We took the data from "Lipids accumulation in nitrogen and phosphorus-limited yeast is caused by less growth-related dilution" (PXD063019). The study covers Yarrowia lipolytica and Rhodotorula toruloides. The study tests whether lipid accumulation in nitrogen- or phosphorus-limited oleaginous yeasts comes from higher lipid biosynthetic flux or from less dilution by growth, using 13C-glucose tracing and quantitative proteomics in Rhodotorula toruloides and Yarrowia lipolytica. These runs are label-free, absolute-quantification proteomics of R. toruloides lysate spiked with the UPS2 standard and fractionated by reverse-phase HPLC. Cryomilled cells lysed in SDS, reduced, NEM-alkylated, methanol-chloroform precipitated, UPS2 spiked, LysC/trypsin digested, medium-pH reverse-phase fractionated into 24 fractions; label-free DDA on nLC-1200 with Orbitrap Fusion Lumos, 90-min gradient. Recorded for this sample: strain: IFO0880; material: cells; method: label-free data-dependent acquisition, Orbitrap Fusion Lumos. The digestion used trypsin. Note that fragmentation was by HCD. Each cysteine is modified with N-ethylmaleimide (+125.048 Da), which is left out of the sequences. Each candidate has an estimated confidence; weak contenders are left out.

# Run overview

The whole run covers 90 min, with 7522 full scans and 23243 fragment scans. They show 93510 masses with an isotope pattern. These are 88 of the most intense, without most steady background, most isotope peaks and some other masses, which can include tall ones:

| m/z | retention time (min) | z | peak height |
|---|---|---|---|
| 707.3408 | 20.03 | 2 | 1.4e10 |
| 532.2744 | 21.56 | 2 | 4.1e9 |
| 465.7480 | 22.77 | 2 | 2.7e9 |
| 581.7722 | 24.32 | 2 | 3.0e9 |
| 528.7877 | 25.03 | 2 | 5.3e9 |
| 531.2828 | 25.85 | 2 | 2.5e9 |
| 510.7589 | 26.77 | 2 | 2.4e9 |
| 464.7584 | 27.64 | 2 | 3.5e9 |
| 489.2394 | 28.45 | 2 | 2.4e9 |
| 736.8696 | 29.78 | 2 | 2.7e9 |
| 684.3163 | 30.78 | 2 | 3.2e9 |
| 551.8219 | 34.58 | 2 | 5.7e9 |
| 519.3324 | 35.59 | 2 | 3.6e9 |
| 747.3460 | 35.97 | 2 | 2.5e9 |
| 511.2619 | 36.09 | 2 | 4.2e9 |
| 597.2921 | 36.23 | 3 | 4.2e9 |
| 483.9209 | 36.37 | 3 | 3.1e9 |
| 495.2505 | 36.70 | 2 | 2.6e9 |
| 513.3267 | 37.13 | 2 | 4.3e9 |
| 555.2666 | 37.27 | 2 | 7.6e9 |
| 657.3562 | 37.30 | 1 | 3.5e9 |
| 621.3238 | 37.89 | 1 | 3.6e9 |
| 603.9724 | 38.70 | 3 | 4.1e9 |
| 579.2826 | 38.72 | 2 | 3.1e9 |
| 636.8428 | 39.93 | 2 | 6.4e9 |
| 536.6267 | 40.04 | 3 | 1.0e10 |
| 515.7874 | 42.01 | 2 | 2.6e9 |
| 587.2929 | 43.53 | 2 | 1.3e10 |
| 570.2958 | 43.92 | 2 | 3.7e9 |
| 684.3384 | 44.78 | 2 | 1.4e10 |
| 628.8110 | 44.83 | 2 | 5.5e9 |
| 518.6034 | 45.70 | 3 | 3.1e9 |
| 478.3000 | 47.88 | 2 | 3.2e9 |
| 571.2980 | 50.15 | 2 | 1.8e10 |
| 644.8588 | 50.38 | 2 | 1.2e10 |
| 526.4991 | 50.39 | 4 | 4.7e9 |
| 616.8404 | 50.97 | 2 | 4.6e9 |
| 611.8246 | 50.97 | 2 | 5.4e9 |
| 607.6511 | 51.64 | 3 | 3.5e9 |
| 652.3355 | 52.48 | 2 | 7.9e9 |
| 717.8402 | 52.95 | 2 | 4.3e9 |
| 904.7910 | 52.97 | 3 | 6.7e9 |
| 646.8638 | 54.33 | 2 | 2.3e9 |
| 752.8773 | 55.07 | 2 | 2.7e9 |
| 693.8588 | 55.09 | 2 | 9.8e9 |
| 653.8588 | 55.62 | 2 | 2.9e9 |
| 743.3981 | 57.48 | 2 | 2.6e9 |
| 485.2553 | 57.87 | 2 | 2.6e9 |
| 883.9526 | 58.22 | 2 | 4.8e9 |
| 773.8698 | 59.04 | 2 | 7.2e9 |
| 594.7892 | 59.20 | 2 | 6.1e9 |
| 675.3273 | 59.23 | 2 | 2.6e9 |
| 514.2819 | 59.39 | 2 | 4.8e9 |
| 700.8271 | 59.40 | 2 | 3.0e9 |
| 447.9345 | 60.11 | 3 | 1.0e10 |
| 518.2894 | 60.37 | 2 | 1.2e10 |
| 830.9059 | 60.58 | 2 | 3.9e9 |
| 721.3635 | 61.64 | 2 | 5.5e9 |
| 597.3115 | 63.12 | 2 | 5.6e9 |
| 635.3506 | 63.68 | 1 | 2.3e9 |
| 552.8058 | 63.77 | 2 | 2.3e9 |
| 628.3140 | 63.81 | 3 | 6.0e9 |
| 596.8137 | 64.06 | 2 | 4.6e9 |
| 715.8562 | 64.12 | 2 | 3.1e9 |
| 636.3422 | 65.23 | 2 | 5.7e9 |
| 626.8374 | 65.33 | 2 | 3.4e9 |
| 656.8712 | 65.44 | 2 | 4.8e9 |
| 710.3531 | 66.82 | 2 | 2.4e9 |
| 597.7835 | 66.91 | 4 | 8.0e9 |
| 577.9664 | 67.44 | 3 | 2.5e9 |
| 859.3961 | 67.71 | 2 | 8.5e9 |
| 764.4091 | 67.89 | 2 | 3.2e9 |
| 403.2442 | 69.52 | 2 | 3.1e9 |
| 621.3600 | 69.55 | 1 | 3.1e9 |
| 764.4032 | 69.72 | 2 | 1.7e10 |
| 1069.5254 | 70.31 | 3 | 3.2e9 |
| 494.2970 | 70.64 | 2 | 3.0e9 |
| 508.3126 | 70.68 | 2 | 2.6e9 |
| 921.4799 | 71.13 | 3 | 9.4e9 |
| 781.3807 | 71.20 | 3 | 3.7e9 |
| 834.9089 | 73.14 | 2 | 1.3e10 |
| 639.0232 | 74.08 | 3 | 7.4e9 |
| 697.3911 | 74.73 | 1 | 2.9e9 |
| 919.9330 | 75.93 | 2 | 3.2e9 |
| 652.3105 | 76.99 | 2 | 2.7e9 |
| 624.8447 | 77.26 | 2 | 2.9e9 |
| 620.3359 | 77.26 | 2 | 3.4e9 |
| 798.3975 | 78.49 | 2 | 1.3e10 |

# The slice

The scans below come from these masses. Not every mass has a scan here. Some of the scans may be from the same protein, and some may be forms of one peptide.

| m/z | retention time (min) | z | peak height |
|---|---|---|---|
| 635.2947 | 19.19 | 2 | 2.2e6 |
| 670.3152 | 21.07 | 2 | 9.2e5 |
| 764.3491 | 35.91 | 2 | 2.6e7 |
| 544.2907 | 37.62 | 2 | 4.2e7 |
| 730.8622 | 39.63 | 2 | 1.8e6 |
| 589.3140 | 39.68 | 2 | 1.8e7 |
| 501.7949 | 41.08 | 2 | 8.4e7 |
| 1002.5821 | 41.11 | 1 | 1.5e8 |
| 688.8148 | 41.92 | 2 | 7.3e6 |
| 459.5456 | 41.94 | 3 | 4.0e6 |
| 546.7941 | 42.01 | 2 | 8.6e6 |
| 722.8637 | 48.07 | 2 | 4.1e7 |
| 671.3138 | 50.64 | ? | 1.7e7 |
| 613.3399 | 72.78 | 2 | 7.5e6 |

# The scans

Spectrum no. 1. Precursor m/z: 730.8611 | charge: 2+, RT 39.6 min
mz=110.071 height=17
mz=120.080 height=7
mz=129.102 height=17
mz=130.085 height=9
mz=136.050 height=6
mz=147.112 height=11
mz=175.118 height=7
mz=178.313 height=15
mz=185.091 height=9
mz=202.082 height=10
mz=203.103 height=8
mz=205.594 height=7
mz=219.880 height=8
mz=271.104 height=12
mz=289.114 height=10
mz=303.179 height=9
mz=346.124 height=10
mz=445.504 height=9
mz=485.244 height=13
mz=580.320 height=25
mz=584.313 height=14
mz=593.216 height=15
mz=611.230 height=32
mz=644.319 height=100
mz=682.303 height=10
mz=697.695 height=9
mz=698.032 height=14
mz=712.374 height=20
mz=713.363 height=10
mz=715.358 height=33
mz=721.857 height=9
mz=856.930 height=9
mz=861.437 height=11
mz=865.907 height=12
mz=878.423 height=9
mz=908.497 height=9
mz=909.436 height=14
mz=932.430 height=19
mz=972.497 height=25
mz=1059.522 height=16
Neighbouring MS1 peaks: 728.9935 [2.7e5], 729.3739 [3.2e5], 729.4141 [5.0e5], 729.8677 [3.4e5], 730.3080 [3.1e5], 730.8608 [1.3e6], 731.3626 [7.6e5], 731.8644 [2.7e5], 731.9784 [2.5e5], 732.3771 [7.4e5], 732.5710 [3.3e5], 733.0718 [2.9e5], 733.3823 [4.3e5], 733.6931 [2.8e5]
Peak labels:
m/z 644.32: y5
m/z 715.36: y6
m/z 972.50: y9
m/z 580.32: y5-CH4SO
m/z 1059.52: y10
m/z 271.10: b3-H2O
m/z 202.08: b2
m/z 289.11: b3
m/z 908.50: y9-CH4SO
m/z 721.86: precursor-H2O++
m/z 303.18: y2
m/z 175.12: y1
Assignment: SNSLSGSLAPPM[Oxidation]QR (almost certain, 99%)

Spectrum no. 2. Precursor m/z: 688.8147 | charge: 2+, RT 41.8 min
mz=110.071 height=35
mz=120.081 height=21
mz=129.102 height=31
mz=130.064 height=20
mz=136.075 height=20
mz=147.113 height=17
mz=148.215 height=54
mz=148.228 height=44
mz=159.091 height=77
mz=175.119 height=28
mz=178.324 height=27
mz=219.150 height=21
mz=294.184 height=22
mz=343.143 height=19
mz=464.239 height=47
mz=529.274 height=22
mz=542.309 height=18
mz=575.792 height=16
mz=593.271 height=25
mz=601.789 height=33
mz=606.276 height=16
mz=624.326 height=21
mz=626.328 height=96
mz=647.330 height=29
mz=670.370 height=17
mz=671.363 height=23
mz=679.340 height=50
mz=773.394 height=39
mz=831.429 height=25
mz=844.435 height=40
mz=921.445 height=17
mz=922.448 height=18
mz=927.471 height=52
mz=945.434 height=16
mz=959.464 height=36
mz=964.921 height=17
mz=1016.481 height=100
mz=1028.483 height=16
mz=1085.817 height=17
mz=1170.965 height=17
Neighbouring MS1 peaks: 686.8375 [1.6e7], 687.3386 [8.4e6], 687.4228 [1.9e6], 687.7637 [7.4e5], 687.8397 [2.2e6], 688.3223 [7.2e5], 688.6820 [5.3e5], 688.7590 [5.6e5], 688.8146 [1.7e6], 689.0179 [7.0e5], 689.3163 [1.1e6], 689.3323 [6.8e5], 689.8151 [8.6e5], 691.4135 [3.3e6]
Peak labels:
m/z 1016.48: y10
m/z 626.33: y6
m/z 159.09: imm W
m/z 844.44: y8
m/z 773.39: y7
m/z 959.46: y9
m/z 110.07: imm H
m/z 601.79: y11++
m/z 129.10: y1-H2O
m/z 593.27: y11-NH3++
m/z 529.27: y5
m/z 120.08: imm F
m/z 343.14: b3-H2O
m/z 147.11: y1
Assignment: SSWGDAFPHTGSK (almost certain, 99%)

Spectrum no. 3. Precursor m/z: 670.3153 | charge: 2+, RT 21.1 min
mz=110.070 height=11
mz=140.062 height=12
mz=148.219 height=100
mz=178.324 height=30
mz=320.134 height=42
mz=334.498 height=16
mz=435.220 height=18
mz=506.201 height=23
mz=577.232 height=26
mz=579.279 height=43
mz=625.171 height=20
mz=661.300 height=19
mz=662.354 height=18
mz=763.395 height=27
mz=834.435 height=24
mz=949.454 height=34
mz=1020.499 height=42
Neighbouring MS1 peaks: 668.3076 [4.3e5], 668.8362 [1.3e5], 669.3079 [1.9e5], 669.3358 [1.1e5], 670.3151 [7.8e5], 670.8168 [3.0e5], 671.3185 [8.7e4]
Peak labels:
m/z 579.28: y12++
m/z 320.13: b3
m/z 1020.50: y11
m/z 949.45: y10
m/z 763.40: y8
m/z 577.23: b6
m/z 834.44: y9
m/z 506.20: b5
m/z 661.30: precursor-H2O++
m/z 662.35: y7
m/z 435.22: y5
m/z 110.07: imm H
Assignment: [Gln->pyro-Glu]-QAHADATLNSSGGK (almost certain, 99%)

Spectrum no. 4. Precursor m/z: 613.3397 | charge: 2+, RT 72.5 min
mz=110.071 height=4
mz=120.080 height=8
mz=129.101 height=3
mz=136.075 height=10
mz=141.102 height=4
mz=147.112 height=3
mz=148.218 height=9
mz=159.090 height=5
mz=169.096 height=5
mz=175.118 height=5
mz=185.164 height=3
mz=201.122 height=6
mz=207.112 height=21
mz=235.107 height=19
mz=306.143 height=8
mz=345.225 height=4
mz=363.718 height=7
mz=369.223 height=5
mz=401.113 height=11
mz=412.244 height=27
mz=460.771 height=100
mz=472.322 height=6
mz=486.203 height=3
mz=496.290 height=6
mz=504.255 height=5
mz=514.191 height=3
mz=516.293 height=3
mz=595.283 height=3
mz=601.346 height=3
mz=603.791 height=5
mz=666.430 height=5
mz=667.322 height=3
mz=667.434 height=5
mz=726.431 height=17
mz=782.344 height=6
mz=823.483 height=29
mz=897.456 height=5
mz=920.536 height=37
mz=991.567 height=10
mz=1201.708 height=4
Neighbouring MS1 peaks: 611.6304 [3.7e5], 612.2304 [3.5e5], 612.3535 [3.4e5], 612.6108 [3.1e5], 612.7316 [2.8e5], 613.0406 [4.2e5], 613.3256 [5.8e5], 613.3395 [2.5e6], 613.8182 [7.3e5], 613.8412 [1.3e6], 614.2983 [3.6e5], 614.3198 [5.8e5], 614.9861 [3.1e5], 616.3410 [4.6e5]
Peak labels:
m/z 460.77: y8++
m/z 920.54: y8
m/z 823.48: y7
m/z 412.24: y7++
m/z 207.11: a2
m/z 235.11: b2
m/z 726.43: y6
m/z 991.57: y9
m/z 306.14: b3
m/z 120.08: imm F
m/z 363.72: y6++
m/z 496.29: y9++
m/z 175.12: y1
m/z 369.22: y3
m/z 169.10: internal-AP
m/z 141.10: internal-AP-CO
m/z 516.29: y4
Assignment: SFAPPPLFPPR (almost certain, 99%)

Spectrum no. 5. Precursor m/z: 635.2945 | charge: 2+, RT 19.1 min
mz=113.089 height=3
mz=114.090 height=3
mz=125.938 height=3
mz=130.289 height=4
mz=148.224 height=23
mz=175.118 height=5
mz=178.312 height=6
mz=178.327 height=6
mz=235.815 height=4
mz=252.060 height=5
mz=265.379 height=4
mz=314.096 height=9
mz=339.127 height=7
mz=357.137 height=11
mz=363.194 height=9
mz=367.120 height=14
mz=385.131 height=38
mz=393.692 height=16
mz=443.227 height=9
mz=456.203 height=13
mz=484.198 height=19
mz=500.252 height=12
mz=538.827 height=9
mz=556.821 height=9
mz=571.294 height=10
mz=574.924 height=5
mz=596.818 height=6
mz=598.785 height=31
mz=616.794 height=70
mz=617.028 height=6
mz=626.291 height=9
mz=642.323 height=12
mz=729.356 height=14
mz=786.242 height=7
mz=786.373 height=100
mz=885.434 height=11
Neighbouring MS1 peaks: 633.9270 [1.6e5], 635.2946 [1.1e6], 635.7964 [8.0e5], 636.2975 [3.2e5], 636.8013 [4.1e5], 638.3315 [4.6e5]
Peak labels:
m/z 786.37: y8
m/z 385.13: b4
m/z 484.20: b5
m/z 393.69: y8++
m/z 729.36: y7
m/z 367.12: b4-H2O
m/z 456.20: a5
m/z 642.32: y6
m/z 500.25: y4
m/z 357.14: a4
m/z 885.43: y9
m/z 571.29: y5
m/z 626.29: precursor-H2O++
m/z 443.23: y9++
m/z 363.19: y3
m/z 314.10: b3
m/z 175.12: y1
Assignment: [Gln->pyro-Glu]-QDSAVGSAAHSTR (almost certain, 99%)

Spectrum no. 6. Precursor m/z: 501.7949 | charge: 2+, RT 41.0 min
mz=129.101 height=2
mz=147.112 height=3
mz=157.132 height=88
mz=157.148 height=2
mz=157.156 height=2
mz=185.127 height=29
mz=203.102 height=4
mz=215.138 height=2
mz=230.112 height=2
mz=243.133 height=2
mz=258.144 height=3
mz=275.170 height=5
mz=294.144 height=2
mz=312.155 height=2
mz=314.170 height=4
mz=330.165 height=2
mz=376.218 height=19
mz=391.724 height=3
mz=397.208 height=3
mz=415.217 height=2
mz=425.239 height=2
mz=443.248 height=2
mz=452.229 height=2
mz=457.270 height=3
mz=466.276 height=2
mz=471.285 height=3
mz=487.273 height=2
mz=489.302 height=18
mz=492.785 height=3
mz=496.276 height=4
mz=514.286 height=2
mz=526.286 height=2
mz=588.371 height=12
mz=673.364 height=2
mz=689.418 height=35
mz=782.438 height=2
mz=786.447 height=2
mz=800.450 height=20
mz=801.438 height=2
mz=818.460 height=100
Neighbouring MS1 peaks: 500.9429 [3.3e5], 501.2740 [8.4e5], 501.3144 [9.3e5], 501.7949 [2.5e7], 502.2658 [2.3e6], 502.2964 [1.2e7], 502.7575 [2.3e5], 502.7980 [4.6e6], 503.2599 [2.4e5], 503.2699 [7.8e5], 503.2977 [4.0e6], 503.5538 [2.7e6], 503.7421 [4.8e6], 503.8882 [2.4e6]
Peak labels:
m/z 818.46: y7
m/z 157.13: a2
m/z 689.42: y6
m/z 185.13: b2
m/z 800.45: y7-H2O
m/z 376.22: y3
m/z 489.30: y4
m/z 588.37: y5
m/z 275.17: y2
m/z 314.17: b3
m/z 496.28: b5-H2O
m/z 457.27: y8-H2O++
m/z 258.14: y2-NH3
m/z 492.79: precursor-H2O++
m/z 397.21: b4-H2O
m/z 147.11: y1
m/z 415.22: b4
m/z 312.16: internal-ETV-H2O
m/z 243.13: internal-IE
m/z 801.44: y7-NH3
m/z 230.11: internal-TQ
m/z 215.14: internal-LT
m/z 466.28: y8++
m/z 443.25: internal-IETV
m/z 514.29: b5
m/z 330.17: internal-ETV
m/z 129.10: y1-H2O
Assignment: AIETVLTQK (almost certain, 99%)

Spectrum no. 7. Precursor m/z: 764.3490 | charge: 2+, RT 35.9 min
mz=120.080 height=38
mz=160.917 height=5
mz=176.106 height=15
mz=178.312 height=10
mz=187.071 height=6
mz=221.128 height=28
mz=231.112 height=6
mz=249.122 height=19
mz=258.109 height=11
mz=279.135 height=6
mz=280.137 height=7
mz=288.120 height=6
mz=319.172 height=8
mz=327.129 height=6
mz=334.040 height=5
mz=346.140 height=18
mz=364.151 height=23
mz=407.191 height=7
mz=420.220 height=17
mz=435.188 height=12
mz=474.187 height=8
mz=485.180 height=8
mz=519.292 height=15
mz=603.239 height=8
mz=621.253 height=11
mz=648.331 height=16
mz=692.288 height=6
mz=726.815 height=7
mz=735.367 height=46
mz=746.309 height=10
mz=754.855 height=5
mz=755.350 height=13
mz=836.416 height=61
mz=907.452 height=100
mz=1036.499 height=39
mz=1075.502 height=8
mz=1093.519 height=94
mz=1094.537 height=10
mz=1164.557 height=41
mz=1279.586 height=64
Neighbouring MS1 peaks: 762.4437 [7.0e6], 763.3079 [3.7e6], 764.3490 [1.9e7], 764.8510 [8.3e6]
Peak labels:
m/z 907.45: y9
m/z 1093.52: y11
m/z 1279.59: y13
m/z 836.42: y8
m/z 735.37: y7
m/z 1164.56: y12
m/z 1036.50: y10
m/z 120.08: imm F
m/z 221.13: a2
m/z 364.15: b3
m/z 249.12: b2
m/z 346.14: b3-H2O
m/z 420.22: y4
m/z 648.33: y6
m/z 519.29: y5
m/z 755.35: precursor-H2O++
m/z 435.19: b4
m/z 258.11: internal-AGE
m/z 621.25: b6
m/z 319.17: y3
m/z 603.24: b6-H2O
m/z 1075.50: y11-H2O
m/z 407.19: a4
m/z 231.11: b2-H2O
m/z 187.07: internal-DA
m/z 288.12: internal-TDA
m/z 692.29: b7
Assignment: FTDAGEATSEVTSGR (almost certain, 99%)

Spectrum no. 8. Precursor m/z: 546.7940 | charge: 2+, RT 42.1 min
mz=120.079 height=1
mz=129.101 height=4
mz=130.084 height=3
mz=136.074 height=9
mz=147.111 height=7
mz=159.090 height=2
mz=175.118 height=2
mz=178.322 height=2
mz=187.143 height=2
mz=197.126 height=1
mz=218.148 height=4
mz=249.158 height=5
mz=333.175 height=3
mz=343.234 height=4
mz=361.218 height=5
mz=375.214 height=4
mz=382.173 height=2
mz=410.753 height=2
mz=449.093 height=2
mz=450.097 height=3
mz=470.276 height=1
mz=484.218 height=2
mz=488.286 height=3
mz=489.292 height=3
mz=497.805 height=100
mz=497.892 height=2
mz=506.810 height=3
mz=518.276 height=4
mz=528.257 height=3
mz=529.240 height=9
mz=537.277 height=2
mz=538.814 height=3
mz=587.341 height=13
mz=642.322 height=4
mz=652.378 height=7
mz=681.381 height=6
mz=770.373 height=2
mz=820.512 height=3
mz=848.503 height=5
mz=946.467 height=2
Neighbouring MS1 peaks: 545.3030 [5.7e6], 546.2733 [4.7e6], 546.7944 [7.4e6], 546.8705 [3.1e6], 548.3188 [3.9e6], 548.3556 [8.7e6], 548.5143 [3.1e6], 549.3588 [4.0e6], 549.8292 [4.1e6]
Peak labels: -
Assignment: no confident match

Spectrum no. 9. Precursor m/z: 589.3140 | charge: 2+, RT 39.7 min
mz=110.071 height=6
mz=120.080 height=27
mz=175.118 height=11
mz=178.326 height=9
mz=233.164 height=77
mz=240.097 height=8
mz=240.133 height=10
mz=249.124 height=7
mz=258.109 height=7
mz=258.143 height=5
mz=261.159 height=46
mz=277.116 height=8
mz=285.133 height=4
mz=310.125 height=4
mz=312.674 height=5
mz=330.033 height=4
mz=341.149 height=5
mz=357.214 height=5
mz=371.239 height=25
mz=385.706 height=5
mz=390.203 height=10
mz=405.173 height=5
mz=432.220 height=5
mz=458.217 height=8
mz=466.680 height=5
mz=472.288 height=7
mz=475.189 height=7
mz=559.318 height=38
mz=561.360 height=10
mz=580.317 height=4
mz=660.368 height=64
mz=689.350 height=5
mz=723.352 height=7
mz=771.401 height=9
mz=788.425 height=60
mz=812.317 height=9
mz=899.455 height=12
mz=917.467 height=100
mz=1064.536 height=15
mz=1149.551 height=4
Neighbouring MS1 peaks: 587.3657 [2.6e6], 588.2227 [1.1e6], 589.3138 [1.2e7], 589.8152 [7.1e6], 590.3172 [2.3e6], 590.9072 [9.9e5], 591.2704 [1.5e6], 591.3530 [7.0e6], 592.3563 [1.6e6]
Peak labels:
m/z 917.47: y8
m/z 233.16: a2
m/z 660.37: y6
m/z 788.43: y7
m/z 261.16: b2
m/z 559.32: y5
m/z 120.08: imm F
m/z 371.24: y3
m/z 1064.54: y9
m/z 899.46: y8-H2O
m/z 175.12: y1
m/z 390.20: b3
m/z 771.40: y7-NH3
m/z 277.12: internal-FE
m/z 240.10: internal-EQ-H2O
m/z 258.11: internal-EQ
m/z 472.29: y4
m/z 249.12: internal-FE-CO
m/z 385.71: y7-H2O++
m/z 405.17: internal-FEQ
Assignment: LFEQTSTPVR (almost certain, 99%)

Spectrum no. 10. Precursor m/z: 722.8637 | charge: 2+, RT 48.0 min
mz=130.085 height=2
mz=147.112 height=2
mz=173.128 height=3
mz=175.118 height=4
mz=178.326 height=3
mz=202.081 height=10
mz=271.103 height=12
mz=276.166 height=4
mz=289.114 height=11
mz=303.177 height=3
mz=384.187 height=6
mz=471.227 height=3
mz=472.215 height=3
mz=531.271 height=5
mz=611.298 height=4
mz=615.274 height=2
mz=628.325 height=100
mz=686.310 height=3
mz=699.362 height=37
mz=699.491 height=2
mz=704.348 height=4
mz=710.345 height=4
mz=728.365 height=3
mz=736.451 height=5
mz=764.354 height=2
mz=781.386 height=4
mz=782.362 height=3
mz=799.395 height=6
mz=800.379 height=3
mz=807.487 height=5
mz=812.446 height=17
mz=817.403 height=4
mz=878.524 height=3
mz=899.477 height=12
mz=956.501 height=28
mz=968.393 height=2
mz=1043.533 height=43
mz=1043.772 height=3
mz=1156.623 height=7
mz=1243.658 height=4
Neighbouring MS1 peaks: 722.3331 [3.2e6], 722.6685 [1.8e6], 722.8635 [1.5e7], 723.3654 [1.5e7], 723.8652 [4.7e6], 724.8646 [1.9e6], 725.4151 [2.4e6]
Compared with scan 1, this peptide measures about 15.99 Da lighter. The peaks in common include that scan's b2, b3, y1 and y2. Shifted by that mass: scan 1's y5 to 628.33, y6 to 699.36, y9 to 956.50, y10 to 1043.53.
Peak labels:
m/z 628.33: y5
m/z 1043.53: y10
m/z 699.36: y6
m/z 956.50: y9
m/z 812.45: y7
m/z 271.10: b3-H2O
m/z 899.48: y8
m/z 289.11: b3
m/z 202.08: b2
m/z 1156.62: y11
m/z 384.19: b4-H2O
m/z 799.40: b9-H2O
m/z 531.27: y4
m/z 817.40: b9
m/z 1243.66: y12
m/z 175.12: y1
m/z 611.30: y5-NH3
m/z 303.18: y2
m/z 728.37: b8-H2O
m/z 800.38: b9-NH3
m/z 471.23: b5-H2O
m/z 615.27: b7-H2O
Assignment: SNSLSGSLAPPMQR (almost certain, 99%)

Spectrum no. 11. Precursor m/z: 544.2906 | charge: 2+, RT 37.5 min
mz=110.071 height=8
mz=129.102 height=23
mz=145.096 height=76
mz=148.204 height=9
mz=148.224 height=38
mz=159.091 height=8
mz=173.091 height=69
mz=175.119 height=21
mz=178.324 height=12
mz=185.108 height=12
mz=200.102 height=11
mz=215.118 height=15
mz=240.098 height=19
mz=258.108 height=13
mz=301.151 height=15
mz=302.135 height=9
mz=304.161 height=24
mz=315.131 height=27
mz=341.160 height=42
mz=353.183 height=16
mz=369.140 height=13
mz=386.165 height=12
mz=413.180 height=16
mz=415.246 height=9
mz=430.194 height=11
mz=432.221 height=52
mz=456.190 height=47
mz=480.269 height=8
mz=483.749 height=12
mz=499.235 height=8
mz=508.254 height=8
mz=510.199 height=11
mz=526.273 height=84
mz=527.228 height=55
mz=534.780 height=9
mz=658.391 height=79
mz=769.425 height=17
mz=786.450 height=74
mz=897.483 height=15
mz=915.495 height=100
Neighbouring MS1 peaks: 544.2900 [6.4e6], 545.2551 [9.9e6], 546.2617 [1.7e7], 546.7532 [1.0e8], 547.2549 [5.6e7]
Peak labels:
m/z 915.50: y7
m/z 658.39: y5
m/z 145.10: a2
m/z 786.45: y6
m/z 173.09: b2
m/z 432.22: y3
m/z 304.16: y2
m/z 175.12: y1
m/z 240.10: internal-EQ-H2O
m/z 769.43: y6-NH3
m/z 897.48: y7-H2O
m/z 258.11: internal-EQ
m/z 430.19: b4
m/z 302.14: b3
Assignment: TAEQLLQER (almost certain, 99%)

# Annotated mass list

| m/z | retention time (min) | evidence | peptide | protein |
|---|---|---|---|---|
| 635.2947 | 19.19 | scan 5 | [Gln->pyro-Glu]-QDSAVGSAAHSTR | BY PROTMAP: gi|472582658|gb|EMS20336.1| 3-methyl-2-oxobutanoate hydroxymethyltransferase [Rhodosporidium toruloides NP11] gi|647399021|emb|CDR43385.1| RHTO0S08e01156g1_1 [Rhodosporidium toruloides] (A0A0K3CEB1) |
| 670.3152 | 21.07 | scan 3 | [Gln->pyro-Glu]-QAHADATLNSSGGK | P-loop containing nucleoside triphosphate hydrolase protein (A0A2S9ZWE1) |
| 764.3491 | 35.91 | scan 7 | FTDAGEATSEVTSGR | BY PROTMAP: gi|472582658|gb|EMS20336.1| 3-methyl-2-oxobutanoate hydroxymethyltransferase [Rhodosporidium toruloides NP11] gi|647399021|emb|CDR43385.1| RHTO0S08e01156g1_1 [Rhodosporidium toruloides] (A0A0K3CEB1) |
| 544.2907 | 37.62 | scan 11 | TAEQLLQER | P-loop containing nucleoside triphosphate hydrolase protein (A0A2S9ZWE1) |
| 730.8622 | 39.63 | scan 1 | SNSLSGSLAPPM[Oxidation]QR | FGENESH: predicted gene_7.252 protein (A0A0K3CLC9) |
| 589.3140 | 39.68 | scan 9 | LFEQTSTPVR | FGENESH: predicted gene_7.252 protein (A0A0K3CLC9) |
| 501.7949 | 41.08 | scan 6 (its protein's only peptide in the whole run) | AIETVLTQK | 2-nitropropane dioxygenase (A0A511K8B3) (rests on one peptide) |
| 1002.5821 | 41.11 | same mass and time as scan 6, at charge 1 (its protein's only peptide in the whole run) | AIETVLTQK | 2-nitropropane dioxygenase (A0A511K8B3) (rests on one peptide) |
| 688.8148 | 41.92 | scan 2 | SSWGDAFPHTGSK | BY PROTMAP: gi|472582658|gb|EMS20336.1| 3-methyl-2-oxobutanoate hydroxymethyltransferase [Rhodosporidium toruloides NP11] gi|647399021|emb|CDR43385.1| RHTO0S08e01156g1_1 [Rhodosporidium toruloides] (A0A0K3CEB1) |
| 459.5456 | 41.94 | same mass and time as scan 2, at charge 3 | SSWGDAFPHTGSK | BY PROTMAP: gi|472582658|gb|EMS20336.1| 3-methyl-2-oxobutanoate hydroxymethyltransferase [Rhodosporidium toruloides NP11] gi|647399021|emb|CDR43385.1| RHTO0S08e01156g1_1 [Rhodosporidium toruloides] (A0A0K3CEB1) |
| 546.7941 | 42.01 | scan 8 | not assigned | - |
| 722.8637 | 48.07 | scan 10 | SNSLSGSLAPPMQR | FGENESH: predicted gene_7.252 protein (A0A0K3CLC9) |
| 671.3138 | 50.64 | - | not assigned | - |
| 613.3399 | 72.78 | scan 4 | SFAPPPLFPPR | Serine/threonine-protein phosphatase 2A activator (A0A2T0AJJ6) |

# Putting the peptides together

- Scans 1, 9 and 10: 2 peptides of FGENESH: predicted gene_7.252 protein (FGENESH: predicted gene_7.252, A0A0K3CLC9). These scans cover residues 267-280 and 899-908 of its 1375 residues.
- Scans 2, 5 and 7: 3 peptides of BY PROTMAP: gi|472582658|gb|EMS20336.1| 3-methyl-2-oxobutanoate hydroxymethyltransferase [Rhodosporidium toruloides NP11] gi|647399021|emb|CDR43385.1| RHTO0S08e01156g1_1 [Rhodosporidium toruloides] (FGENESH: predicted gene_5.303, A0A0K3CEB1). These scans cover residues 38-50, 222-236 and 545-557 of its 688 residues.
- Scans 3 and 11: 2 peptides of P-loop containing nucleoside triphosphate hydrolase protein (AAT19DRAFT_11721, A0A2S9ZWE1). These scans cover residues 213-226 and 1286-1294 of its 1638 residues.